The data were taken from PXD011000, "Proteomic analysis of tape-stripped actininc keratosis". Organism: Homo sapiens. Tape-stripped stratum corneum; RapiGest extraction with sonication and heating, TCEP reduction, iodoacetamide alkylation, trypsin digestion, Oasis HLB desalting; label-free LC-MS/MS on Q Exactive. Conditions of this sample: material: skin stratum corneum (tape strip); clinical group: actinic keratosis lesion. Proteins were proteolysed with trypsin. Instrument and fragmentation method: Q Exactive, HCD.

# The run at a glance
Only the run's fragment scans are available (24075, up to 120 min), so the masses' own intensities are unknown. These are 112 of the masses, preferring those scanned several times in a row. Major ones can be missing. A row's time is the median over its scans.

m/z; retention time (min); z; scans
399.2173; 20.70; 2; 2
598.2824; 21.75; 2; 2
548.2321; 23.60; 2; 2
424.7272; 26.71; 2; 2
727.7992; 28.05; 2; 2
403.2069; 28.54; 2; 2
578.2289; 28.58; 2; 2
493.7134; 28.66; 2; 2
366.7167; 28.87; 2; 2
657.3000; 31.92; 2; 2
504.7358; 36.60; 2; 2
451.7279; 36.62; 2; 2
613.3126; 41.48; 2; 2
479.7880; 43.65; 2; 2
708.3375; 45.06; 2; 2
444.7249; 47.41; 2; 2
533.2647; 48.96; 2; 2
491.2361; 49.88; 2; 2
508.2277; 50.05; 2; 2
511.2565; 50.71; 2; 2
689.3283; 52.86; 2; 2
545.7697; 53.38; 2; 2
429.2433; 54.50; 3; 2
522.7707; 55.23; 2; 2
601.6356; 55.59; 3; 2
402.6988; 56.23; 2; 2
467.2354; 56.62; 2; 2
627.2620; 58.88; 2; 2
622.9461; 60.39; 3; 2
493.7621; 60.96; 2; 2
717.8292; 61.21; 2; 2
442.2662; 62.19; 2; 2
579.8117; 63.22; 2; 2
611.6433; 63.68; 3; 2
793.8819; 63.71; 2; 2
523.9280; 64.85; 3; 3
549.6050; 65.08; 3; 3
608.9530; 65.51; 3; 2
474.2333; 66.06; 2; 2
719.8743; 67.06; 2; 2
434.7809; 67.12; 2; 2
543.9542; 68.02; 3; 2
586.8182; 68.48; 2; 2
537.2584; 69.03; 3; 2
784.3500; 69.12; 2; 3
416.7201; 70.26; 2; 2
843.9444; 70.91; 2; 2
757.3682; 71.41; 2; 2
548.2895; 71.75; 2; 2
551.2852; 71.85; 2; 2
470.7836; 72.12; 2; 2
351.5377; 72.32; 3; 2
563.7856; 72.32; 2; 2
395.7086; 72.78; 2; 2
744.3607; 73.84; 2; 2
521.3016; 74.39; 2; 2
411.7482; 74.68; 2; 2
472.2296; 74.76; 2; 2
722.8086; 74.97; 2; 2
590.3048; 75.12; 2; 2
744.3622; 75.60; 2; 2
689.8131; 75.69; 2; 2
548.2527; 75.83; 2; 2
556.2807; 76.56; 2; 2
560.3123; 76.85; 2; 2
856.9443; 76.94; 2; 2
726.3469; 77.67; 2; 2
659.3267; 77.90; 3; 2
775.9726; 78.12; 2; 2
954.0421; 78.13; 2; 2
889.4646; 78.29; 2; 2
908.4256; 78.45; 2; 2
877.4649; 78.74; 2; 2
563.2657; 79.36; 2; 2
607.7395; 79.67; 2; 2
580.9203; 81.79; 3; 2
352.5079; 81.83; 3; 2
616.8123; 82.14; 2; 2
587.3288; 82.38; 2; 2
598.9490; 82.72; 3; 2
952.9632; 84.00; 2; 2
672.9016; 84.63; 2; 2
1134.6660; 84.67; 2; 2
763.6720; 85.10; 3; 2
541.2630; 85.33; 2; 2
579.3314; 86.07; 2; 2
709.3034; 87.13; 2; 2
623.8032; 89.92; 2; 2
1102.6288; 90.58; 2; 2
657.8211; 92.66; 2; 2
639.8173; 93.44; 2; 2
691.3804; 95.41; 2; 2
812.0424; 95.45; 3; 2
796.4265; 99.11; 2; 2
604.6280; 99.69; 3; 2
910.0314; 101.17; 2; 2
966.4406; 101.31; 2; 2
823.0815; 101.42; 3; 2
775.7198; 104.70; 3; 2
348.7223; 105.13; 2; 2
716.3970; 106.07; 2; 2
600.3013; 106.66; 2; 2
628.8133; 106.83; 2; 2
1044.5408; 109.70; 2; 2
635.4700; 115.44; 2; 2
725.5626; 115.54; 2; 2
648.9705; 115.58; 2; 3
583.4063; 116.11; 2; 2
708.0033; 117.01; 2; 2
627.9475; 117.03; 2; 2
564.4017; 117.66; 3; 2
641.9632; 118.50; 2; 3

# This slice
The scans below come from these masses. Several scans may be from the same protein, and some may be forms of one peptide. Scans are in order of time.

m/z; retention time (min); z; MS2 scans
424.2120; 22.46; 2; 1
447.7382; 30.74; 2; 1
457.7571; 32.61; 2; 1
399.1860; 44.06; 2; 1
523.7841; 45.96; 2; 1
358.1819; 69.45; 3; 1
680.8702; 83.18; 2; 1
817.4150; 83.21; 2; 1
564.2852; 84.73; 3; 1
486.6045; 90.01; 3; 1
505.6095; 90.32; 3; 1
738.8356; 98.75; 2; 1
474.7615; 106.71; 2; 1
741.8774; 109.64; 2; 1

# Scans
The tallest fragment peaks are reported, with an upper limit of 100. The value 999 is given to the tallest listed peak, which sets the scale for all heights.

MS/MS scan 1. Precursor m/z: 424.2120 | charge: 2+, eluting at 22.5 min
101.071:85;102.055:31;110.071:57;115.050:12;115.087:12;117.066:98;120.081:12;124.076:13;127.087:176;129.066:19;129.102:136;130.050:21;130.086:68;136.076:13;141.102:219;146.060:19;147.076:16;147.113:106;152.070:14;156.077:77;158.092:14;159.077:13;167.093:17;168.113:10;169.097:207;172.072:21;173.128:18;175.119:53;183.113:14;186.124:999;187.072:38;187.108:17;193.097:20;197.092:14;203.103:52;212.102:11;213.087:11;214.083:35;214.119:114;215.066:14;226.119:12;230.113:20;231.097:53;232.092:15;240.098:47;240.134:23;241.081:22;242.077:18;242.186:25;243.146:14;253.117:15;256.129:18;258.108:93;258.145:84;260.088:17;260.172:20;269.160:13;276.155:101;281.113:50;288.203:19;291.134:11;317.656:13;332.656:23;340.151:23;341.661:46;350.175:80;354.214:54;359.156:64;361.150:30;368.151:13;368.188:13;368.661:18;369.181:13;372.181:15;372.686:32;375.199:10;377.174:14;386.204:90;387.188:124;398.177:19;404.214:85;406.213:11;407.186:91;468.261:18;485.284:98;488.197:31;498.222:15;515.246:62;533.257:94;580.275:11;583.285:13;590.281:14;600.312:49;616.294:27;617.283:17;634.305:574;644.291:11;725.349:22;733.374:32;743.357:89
ID: NVTEQEK
Probability: 99%
Source protein: Alpha-enolase (ENO1, P06733)
Identified fragments: y1 147.113 | y2 276.155 | y3 404.214 | y4 533.257 | y5 634.305 | y5++ 317.656 | y6 733.374 | b2 214.119 | y1-H2O 129.102 | y1-NH3 130.086 | y2-H2O 258.145 | y3-H2O 386.204 | y3-NH3 387.188 | y4-H2O 515.246 | y5-H2O 616.294 | y5-NH3 617.283 | b2-NH3 197.092 | a2 186.124 | int TE-CO 203.103 | int TE-H2O 213.087 | int EQ-CO 230.113 | int TE 231.097 | int EQ-H2O 240.098 | int EQ 258.108 | int TEQ 359.156 | int TEQE 488.197 | imm. Q 101.071 | imm. E 102.055

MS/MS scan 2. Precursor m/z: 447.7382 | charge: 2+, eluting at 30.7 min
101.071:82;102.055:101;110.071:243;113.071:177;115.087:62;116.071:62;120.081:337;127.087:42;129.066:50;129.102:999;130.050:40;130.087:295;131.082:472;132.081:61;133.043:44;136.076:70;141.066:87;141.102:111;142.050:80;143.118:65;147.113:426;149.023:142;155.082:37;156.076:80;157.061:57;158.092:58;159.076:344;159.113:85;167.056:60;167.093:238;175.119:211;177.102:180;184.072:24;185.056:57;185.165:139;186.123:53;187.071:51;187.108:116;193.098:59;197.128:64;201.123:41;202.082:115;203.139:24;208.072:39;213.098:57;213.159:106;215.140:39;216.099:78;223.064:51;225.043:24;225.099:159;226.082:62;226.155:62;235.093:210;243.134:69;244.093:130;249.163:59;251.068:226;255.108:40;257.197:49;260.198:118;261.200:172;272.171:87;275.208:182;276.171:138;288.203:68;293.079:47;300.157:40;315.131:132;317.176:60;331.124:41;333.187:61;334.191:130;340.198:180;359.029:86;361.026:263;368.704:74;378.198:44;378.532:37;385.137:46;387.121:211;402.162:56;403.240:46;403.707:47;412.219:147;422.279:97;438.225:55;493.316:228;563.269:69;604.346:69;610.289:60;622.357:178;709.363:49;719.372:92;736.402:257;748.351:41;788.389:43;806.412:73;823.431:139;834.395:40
ID: ASNEAFKK
Probability: 99%
Source protein: B-cell receptor-associated protein 31 (BCAP31, P51572)
Identified fragments: y1 147.113 | y2 275.208 | y3 422.279 | y4 493.316 | y5 622.357 | y6 736.402 | y6++ 368.704 | y7 823.431 | y7++ 412.219 | b2 159.076 | b4 402.162 | y1-H2O 129.102 | y1-NH3 130.087 | y2-H2O 257.197 | y5-H2O 604.346 | y6-NH3 719.372 | y7-NH3 806.412 | y7-NH3++ 403.707 | b2-H2O 141.066 | b3-H2O 255.108 | b4-NH3 385.137 | a2 131.082 | int NEA 315.131 | int SNE 331.124 | imm. E 102.055 | imm. F 120.081

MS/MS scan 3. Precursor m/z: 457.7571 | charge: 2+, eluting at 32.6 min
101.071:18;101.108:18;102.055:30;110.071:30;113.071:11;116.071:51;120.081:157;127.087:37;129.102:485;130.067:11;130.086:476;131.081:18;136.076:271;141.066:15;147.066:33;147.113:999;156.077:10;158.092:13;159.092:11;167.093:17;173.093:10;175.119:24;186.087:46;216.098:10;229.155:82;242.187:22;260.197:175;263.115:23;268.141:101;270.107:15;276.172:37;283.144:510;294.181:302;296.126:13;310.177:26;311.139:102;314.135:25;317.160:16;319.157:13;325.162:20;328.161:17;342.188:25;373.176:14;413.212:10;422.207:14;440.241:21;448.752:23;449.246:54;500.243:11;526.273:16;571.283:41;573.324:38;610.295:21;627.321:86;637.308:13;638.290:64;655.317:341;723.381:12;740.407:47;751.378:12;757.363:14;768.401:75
ID: [Carbamidomethyl]-QRPSEIK
Probability: 85%
Source protein: Keratin, type I cytoskeletal 16 (KRT16, P08779) (or a close relative)
Identified fragments: y1 147.113 | y2 260.197 | y5 573.324 | b1 186.087 | b2 342.188 | b4 526.273 | b5 655.317 | b5++ 328.161 | b6 768.401 | y1-H2O 129.102 | y1-NH3 130.086 | y2-H2O 242.187 | b2-NH3 325.162 | b5-H2O 637.308 | b5-NH3 638.290 | b5-H2O++ 319.157 | b6-NH3 751.378 | a1 158.092 | a5 627.321 | a6 740.407 | precursor-H2O++ 448.752 | precursor-NH3++ 449.246 | int PSE-H2O 296.126 | int PSE 314.135 | imm. Q 101.071 | imm. K 101.108 | imm. E 102.055

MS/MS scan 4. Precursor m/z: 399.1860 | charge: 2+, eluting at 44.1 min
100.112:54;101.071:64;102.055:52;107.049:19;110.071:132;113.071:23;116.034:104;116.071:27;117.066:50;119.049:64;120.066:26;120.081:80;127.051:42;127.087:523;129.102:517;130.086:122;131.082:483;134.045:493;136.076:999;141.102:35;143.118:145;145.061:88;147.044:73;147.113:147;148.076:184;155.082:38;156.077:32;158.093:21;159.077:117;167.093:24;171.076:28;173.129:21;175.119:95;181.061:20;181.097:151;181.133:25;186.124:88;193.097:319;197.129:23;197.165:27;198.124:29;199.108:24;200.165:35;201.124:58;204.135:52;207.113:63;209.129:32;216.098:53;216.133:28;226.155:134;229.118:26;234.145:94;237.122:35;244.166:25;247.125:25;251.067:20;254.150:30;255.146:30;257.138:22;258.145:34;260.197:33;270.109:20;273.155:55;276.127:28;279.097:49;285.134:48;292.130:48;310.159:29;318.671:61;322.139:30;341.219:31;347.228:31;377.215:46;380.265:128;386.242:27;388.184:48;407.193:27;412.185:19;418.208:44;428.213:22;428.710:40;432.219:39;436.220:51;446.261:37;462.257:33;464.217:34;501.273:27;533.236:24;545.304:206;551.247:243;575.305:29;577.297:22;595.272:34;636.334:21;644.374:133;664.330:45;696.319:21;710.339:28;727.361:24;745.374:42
ID: SGKYDLD
Probability: 99%
Source protein: Alpha-enolase (ENO1, P06733)
Identified fragments: y1 134.045 | y2 247.125 | y6 710.339 | b2 145.061 | b3 273.155 | b4 436.220 | b5 551.247 | b5++ 276.127 | b6 664.330 | y1-H2O 116.034 | y2-H2O 229.118 | b2-H2O 127.051 | b3-H2O 255.146 | b4-H2O 418.208 | b5-H2O 533.236 | a2 117.066 | a6 636.334 | int KYD 407.193 | int GKYD 464.217 | imm. Y 136.076

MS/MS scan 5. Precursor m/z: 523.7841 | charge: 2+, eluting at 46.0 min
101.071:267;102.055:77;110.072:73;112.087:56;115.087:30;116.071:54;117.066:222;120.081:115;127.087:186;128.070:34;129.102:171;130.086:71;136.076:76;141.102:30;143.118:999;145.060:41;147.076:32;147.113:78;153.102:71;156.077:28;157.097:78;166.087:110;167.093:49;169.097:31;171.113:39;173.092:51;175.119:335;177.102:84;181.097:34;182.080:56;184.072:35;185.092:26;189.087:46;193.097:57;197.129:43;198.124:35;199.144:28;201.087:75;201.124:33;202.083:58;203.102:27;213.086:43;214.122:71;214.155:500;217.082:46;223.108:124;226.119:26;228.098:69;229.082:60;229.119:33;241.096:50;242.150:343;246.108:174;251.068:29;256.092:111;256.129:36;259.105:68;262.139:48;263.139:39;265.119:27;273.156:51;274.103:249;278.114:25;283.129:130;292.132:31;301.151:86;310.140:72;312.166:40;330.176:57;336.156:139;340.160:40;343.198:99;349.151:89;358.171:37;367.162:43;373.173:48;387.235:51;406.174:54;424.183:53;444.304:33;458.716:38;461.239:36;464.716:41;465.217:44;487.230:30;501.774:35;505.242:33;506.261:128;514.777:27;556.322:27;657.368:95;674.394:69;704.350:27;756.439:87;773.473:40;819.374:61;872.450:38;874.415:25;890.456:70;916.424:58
ID: [Carbamidomethyl]-SEVTELRR
Probability: 80%
Not ruled out: SE[Carbamidomethyl]VTELRR 5%
These differ only in where the modification sits.
Source protein: Keratin, type I cytoskeletal 16 (KRT16, P08779) (or a close relative)
Identified fragments, assuming the first: y1 175.119 | y3 444.304 | y5 674.394 | y6++ 387.235 | b1 145.060 | b2 274.103 | b3 373.173 | b7 872.450 | y4-NH3 556.322 | y5-NH3 657.368 | y6-NH3 756.439 | b2-H2O 256.092 | a1 117.066 | a2 246.108 | precursor-H2O++ 514.777 | imm. E 102.055 | imm. R-NH3 112.087

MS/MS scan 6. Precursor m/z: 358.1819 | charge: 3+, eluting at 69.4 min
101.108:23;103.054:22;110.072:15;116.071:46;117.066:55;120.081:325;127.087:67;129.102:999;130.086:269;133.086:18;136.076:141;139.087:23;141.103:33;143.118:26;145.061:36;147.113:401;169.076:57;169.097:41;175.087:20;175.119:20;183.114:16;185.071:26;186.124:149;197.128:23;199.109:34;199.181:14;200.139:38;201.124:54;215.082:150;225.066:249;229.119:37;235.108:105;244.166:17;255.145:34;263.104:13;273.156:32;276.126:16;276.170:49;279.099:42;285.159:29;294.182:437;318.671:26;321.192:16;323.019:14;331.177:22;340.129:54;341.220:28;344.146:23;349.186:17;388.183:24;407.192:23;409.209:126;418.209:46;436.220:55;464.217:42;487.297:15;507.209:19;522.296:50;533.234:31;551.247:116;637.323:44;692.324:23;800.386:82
Against scan 4, the neutral mass is about 275.17 Da heavier. Recurring here: scan 4's b2, b3, b4, b5 and b5++. Shifted by that mass: that scan's y1 to 409.209 (y3 here), y2 to 522.296 (y4 here).
ID: SGKYDLDFK
Probability: 99%
Source protein: Alpha-enolase (ENO1, P06733)
Identified fragments: y1 147.113 | y2 294.182 | y3 409.209 | y4 522.296 | y5 637.323 | y6 800.386 | b2 145.061 | b3 273.156 | b4 436.220 | b5 551.247 | b5++ 276.126 | y1-H2O 129.102 | y1-NH3 130.086 | y2-H2O 276.170 | b3-H2O 255.145 | b4-H2O 418.209 | b5-H2O 533.234 | a2 117.066 | int GK 186.124 | int DL-CO 201.124 | int DL 229.119 | int DF-CO 235.108 | int DF 263.104 | int YD 279.099 | int DLD 344.146 | int GKY 349.186 | int KYD 407.192 | int GKYD 464.217 | int YDLD 507.209 | imm. K 101.108 | imm. F 120.081 | imm. Y 136.076

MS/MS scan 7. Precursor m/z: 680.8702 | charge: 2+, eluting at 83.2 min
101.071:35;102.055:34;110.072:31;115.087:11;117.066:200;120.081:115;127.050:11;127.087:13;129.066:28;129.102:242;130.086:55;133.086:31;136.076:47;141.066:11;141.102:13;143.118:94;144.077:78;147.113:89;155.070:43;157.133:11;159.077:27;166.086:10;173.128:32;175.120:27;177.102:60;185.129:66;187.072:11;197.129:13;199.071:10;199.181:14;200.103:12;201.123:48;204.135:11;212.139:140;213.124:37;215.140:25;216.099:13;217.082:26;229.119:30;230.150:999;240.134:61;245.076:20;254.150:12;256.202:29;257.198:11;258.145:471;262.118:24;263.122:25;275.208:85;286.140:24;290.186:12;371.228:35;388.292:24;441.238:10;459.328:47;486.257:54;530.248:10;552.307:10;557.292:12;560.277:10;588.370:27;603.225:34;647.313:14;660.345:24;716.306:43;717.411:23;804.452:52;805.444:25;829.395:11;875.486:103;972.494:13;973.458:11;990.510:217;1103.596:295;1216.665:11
ID: [Carbamidomethyl]-SLLDASEEAIKK
Probability: 80%
Source protein: Vinculin (VCL, P18206), if the peptide is right
Identified fragments: y1 147.113 | y2 275.208 | y3 388.292 | y4 459.328 | y5 588.370 | y6 717.411 | y7 804.452 | y8 875.486 | y9 990.510 | y10 1103.596 | y10++ 552.307 | y11 1216.665 | b2 258.145 | b3 371.228 | b4 486.257 | b5 557.292 | b9 973.458 | y1-H2O 129.102 | y1-NH3 130.086 | y2-H2O 257.198 | y9-H2O 972.494 | b2-H2O 240.134 | a1 117.066 | a2 230.150 | int AS-H2O 141.066 | int AI-CO 157.133 | int AS 159.077 | int AI 185.129 | int DA 187.072 | int SE-H2O 199.071 | int LD-CO 201.123 | int SE 217.082 | int LD 229.119 | imm. E 102.055

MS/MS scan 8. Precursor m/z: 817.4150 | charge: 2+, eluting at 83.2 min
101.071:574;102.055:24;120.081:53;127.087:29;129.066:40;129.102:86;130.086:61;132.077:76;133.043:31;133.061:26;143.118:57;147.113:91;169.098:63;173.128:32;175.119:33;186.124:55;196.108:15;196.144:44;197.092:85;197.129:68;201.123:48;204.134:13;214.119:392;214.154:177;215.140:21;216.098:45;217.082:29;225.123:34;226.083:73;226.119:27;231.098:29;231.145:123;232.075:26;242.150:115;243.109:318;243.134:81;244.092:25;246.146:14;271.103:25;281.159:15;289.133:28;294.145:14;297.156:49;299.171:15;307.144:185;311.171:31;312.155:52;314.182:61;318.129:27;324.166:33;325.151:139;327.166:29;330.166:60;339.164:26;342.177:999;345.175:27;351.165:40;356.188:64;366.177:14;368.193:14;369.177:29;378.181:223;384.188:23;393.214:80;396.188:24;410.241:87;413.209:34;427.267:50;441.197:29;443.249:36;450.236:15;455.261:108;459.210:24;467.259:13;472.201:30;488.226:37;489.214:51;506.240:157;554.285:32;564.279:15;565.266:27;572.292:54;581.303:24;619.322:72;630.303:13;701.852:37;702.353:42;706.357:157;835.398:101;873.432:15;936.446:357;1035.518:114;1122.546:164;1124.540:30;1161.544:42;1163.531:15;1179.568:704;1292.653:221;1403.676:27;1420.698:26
ID: VNQIGSVTESLQAC[Carbamidomethyl]K
Probability: 95%
Not ruled out: VNQIGSVTESIQAC[Carbamidomethyl]K 5%
The I/L forms fit the peaks equally well.
Source protein: Alpha-enolase (ENO1, P06733) (or a close relative)
Identified fragments, assuming the first: y1 147.113 | y2 307.144 | y3 378.181 | y4 506.240 | y5 619.322 | y6 706.357 | y7 835.398 | y8 936.446 | y9 1035.518 | y10 1122.546 | y11 1179.568 | y12 1292.653 | y13 1420.698 | b2 214.119 | b3 342.177 | b4 455.261 | y1-H2O 129.102 | y1-NH3 130.086 | y2-H2O 289.133 | y4-H2O 488.226 | y4-NH3 489.214 | y13-NH3 1403.676 | y13-H2O++ 701.852 | y13-NH3++ 702.353 | b2-H2O 196.108 | b2-NH3 197.092 | b3-H2O 324.166 | b3-NH3 325.151 | b6-H2O 581.303 | a2 186.124 | a3 314.182 | a4 427.267 | int VT-CO 173.128 | int VT 201.123 | int QI-CO 214.154 | int ES 217.082 | int TE 231.098 | int AC[Carbamidomethyl] 232.075 | int QI 242.150 | int NQ 243.109 | int QIG 299.171 | int VTE-H2O 312.155 | int TES 318.129 | int VTE 330.166 | int GSVT 345.175 | imm. Q 101.071 | imm. E 102.055 | imm. C(cam) 133.043

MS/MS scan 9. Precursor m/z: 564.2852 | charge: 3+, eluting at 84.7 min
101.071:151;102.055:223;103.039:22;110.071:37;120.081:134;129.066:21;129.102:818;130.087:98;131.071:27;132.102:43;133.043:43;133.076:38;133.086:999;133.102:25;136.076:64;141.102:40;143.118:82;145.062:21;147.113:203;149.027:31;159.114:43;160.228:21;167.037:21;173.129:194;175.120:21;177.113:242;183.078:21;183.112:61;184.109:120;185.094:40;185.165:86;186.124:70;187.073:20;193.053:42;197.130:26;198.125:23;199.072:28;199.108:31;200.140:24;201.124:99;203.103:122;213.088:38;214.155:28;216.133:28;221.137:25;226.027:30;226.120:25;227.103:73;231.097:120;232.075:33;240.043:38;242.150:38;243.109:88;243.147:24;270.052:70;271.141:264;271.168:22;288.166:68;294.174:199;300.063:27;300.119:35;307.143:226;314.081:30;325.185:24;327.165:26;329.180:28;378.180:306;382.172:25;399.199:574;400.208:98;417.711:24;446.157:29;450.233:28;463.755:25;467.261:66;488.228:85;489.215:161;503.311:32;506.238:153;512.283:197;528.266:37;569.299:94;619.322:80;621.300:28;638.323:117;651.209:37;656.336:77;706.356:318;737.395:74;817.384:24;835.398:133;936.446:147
ID: [Carbamidomethyl]-VNQIGSVTESIQAC[Carbamidomethyl]K
Probability: 35%
Not ruled out: [Carbamidomethyl]-VNQIGSVTESLQAC[Carbamidomethyl]K 35%
The I/L forms fit the peaks equally well.
Source protein: Alpha-enolase (ENO1, P06733) (or a close relative), if the peptide is right
Identified fragments, assuming the first: y1 147.113 | y2 307.143 | y3 378.180 | y4 506.238 | y5 619.322 | y6 706.356 | y7 835.398 | y8 936.446 | b2 271.141 | b3 399.199 | b4 512.283 | b5 569.299 | b6 656.336 | y1-NH3 130.087 | y4-H2O 488.228 | y4-NH3 489.215 | y7-H2O 817.384 | b3-NH3 382.172 | b6-H2O 638.323 | b7-H2O 737.395 | a1 129.102 | a2 243.147 | int GS 145.062 | int VT-CO 173.129 | int VT-H2O 183.112 | int VT 201.124 | int TE-CO 203.103 | int TE-H2O 213.088 | int QI-CO 214.155 | int TE 231.097 | int AC[Carbamidomethyl] 232.075 | int QI 242.150 | int NQ 243.109 | int SIQ 329.180 | imm. Q 101.071 | imm. E 102.055 | imm. C(cam) 133.043

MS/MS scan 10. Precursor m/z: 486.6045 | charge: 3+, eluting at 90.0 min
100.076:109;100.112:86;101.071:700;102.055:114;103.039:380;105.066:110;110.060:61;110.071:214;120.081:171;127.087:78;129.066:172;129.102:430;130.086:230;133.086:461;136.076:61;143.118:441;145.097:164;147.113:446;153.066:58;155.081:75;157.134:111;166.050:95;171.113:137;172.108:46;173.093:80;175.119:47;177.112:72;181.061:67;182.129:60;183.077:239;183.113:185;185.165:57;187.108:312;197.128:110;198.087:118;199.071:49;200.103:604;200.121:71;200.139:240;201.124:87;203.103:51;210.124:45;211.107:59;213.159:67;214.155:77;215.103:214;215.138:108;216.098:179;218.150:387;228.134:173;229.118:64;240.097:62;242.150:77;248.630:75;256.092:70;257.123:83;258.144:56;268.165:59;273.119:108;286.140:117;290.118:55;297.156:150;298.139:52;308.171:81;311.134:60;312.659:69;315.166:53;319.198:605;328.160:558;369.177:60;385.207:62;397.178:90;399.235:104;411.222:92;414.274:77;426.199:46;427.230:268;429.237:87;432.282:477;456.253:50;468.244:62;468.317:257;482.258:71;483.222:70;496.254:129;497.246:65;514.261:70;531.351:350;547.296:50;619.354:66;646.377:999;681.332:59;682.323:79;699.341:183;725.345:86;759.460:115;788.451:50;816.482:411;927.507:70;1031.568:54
ID: AQQVSQGLDVLTAK
Probability: 99%
Source protein: Vinculin (VCL, P18206)
Identified fragments: y1 147.113 | y2 218.150 | y3 319.198 | y4 432.282 | y5 531.351 | y6 646.377 | y7 759.460 | y8 816.482 | y10 1031.568 | b2 200.103 | b3 328.160 | b4 427.230 | b5 514.261 | b7 699.341 | y1-H2O 129.102 | y1-NH3 130.086 | y2-H2O 200.139 | y2-NH3 201.124 | y4-H2O 414.274 | y9-NH3 927.507 | b2-NH3 183.077 | b3-NH3 311.134 | b5-H2O 496.254 | b7-H2O 681.332 | b7-NH3 682.323 | a2 172.108 | a4 399.235 | int GL-CO 143.118 | int TA-CO 145.097 | int TA-H2O 155.081 | int GL 171.113 | int TA 173.093 | int VL-CO 185.165 | int VS 187.108 | int LT-H2O 197.128 | int SQ-H2O 198.087 | int VL 213.159 | int DV 215.103 | int LT 215.138 | int SQ 216.098 | int QV 228.134 | int LD 229.118 | int QQ 257.123 | int SQG 273.119 | int GLD 286.140 | int QVS-H2O 297.156 | int QVS 315.166 | int GLDV 385.207 | int DVLT 429.237 | imm. Q 101.071

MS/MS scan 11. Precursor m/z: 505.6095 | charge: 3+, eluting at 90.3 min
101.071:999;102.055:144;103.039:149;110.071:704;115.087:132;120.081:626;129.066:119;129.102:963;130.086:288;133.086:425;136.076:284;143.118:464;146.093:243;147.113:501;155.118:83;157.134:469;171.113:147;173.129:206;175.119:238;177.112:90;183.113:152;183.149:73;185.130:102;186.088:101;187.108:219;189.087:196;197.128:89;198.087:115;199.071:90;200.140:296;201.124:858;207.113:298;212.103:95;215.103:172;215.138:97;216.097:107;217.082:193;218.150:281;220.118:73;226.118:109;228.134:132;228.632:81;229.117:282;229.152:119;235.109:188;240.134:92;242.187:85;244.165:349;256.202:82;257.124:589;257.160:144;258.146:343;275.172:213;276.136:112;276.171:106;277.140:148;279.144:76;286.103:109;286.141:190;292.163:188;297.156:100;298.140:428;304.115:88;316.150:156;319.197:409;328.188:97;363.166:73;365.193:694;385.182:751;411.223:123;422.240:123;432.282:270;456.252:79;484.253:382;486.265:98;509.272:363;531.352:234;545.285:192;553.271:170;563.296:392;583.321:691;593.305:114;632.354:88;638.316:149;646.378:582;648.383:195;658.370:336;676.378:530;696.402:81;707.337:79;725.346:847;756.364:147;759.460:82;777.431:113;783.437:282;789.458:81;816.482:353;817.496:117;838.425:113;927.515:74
Relative to scan 10, the neutral mass is about 57.02 Da heavier. Shared peaks include scan 10's y1, y2, y3, y4, y5, y6, y7 and y8. Shifted by that mass: scan 10's b2 to 257.124, b3 to 385.182, b4 to 484.253, b7 to 756.364.
ID: [Carbamidomethyl]-AQQVSQGLDVLTAK
Probability: 90%
Source protein: Vinculin (VCL, P18206)
Identified fragments: y1 147.113 | y2 218.150 | y3 319.197 | y4 432.282 | y5 531.352 | y6 646.378 | y7 759.460 | y8 816.482 | b1 129.066 | b2 257.124 | b3 385.182 | b4 484.253 | b7 756.364 | y1-H2O 129.102 | y1-NH3 130.086 | y2-H2O 200.140 | y2-NH3 201.124 | y9-NH3 927.515 | b5-H2O 553.271 | a1 101.071 | int GLD 286.141 | int LDV 328.188

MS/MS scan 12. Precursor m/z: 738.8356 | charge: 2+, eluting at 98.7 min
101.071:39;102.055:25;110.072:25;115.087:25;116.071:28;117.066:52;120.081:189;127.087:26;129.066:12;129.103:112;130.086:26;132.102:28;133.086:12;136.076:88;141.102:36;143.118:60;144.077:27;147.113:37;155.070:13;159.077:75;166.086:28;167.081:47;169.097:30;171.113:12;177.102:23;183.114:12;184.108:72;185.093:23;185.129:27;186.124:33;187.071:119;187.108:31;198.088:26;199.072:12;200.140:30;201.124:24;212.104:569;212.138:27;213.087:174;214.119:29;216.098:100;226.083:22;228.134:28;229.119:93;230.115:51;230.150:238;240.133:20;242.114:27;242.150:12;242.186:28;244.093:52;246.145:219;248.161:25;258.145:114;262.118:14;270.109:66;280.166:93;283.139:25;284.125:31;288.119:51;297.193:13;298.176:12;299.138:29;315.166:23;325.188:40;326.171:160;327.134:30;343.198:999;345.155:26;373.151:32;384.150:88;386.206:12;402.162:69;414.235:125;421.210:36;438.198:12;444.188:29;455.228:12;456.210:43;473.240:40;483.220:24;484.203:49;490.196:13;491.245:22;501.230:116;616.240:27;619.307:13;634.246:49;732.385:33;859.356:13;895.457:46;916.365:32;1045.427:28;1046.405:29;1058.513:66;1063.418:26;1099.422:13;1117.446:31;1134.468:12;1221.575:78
ID: DATNVGDEGGFAPNI
Probability: 99%
Source protein: Alpha-enolase (ENO1, P06733) (or a close relative)
Identified fragments: y1 132.102 | y2 246.145 | y3 343.198 | y4 414.235 | b2 187.071 | b3 288.119 | b4 402.162 | b5 501.230 | b10 916.365 | b12 1134.468 | y2-H2O 228.134 | y2-NH3 229.119 | y3-H2O 325.188 | y3-NH3 326.171 | b3-H2O 270.109 | b4-H2O 384.150 | b5-H2O 483.220 | b5-NH3 484.203 | b11-H2O 1045.427 | b11-NH3 1046.405 | b12-NH3 1117.446 | a2 159.077 | int AP-CO 141.102 | int AP 169.097 | int PN-CO 184.108 | int NV-CO 186.124 | int TN-H2O 198.088 | int PN 212.104 | int NV 214.119 | int TN 216.098 | int EGG-H2O 226.083 | int EGG 244.093 | int GGF 262.118 | int APN 283.139 | int TNV 315.166 | int ATNV 386.206 | imm. E 102.055 | imm. F 120.081

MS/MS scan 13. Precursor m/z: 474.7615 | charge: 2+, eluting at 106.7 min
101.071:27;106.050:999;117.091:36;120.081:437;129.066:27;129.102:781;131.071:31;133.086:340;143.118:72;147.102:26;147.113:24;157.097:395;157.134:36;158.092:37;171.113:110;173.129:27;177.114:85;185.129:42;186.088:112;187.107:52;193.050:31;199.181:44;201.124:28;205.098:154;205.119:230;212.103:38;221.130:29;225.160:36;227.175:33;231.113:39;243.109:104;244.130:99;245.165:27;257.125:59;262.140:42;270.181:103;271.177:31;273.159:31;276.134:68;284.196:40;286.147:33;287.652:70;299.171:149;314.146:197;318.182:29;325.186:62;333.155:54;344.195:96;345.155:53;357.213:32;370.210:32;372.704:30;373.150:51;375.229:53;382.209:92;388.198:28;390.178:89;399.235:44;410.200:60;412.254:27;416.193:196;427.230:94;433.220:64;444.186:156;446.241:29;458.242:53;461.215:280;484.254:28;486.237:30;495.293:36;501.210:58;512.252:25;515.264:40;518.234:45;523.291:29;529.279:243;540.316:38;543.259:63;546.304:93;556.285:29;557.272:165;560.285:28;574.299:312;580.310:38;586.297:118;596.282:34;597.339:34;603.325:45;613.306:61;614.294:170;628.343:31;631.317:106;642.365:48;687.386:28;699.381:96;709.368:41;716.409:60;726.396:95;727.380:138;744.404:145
ID: FGANAILGVS
Probability: 99%
Source protein: Alpha-enolase (ENO1, P06733) (or a close relative)
Identified fragments: y1 106.050 | y2 205.119 | y3 262.140 | y4 375.229 | b2 205.098 | b3 276.134 | b4 390.178 | b5 461.215 | b6 574.299 | b7 687.386 | b8 744.404 | y2-H2O 187.107 | y3-H2O 244.130 | y4-H2O 357.213 | b4-NH3 373.150 | b5-NH3 444.186 | b6-H2O 556.285 | b6-NH3 557.272 | b8-H2O 726.396 | b8-NH3 727.380 | a5 433.220 | a6 546.304 | a8 716.409 | int GAN 243.109 | int ANA 257.125 | int LGV 270.181 | int ILG 284.196 | int NAI 299.171 | int GANA 314.146 | int ANAI 370.210 | int NAIL 412.254 | imm. F 120.081

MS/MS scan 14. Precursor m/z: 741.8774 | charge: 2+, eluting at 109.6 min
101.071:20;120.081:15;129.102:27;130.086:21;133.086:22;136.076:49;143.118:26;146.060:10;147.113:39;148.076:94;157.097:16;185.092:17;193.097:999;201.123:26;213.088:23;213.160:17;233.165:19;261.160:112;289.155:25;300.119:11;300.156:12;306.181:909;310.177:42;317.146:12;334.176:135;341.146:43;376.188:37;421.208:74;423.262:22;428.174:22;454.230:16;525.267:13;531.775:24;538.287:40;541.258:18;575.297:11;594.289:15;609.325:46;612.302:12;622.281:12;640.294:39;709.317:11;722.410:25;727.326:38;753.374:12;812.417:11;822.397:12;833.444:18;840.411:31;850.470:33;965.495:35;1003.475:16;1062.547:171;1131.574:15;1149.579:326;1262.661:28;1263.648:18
ID: [Carbamidomethyl]-YISPDQLADLYK
Probability: 85%
Source protein: Alpha-enolase (ENO1, P06733)
Identified fragments: y1 147.113 | y2 310.177 | y3 423.262 | y4 538.287 | y5 609.325 | y6 722.410 | y7 850.470 | y8 965.495 | y9 1062.547 | y9++ 531.775 | y10 1149.579 | y10++ 575.297 | y11 1262.661 | b2 334.176 | b3 421.208 | y1-H2O 129.102 | y1-NH3 130.086 | y7-NH3 833.444 | y10-H2O 1131.574 | a1 193.097 | a2 306.181 | int SP-CO 157.097 | int SP 185.092 | int IS 201.123 | int PD 213.088 | int SPD 300.119 | int LAD 300.156 | int PDQ 341.146 | int PDQL 454.230 | int PDQLA 525.267 | int PDQLAD 640.294 | imm. Q 101.071 | imm. Y 136.076

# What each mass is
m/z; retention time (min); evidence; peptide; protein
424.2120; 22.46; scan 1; NVTEQEK; ENO1
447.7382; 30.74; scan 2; ASNEAFKK; BCAP31
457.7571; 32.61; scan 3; [Carbamidomethyl]-QRPSEIK; KRT16 (or a close relative)
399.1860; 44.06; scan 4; SGKYDLD; ENO1
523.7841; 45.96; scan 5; [Carbamidomethyl]-SEVTELRR (site uncertain); KRT16 (or a close relative)
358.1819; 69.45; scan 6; SGKYDLDFK; ENO1
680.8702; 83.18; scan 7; [Carbamidomethyl]-SLLDASEEAIKK (uncertain); VCL, if the peptide is right
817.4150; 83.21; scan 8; VNQIGSVTESLQAC[Carbamidomethyl]K; ENO1 (or a close relative)
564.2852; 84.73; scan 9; [Carbamidomethyl]-VNQIGSVTESIQAC[Carbamidomethyl]K (only a guess); ENO1 (or a close relative), if the peptide is right
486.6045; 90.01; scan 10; AQQVSQGLDVLTAK; VCL
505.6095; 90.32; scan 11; [Carbamidomethyl]-AQQVSQGLDVLTAK; VCL
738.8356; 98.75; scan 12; DATNVGDEGGFAPNI; ENO1 (or a close relative)
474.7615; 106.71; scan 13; FGANAILGVS; ENO1 (or a close relative)
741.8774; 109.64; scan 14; [Carbamidomethyl]-YISPDQLADLYK; ENO1

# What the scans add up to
- Scans 1, 4, 6, 8, 12, 13 and 14: 7 peptides of Alpha-enolase (ENO1, P06733). These scans cover residues 83-89, 106-115, 203-217, 254-262, 270-281 and 344-358 of its 434 residues. 3 of the peptides could also come from a close relative. Scan 9 may belong here too.
- Scans 3 and 5: 2 peptides of Keratin, type I cytoskeletal 16 (KRT16, P08779). These scans cover residues 156-162 and 331-338 of its 473 residues.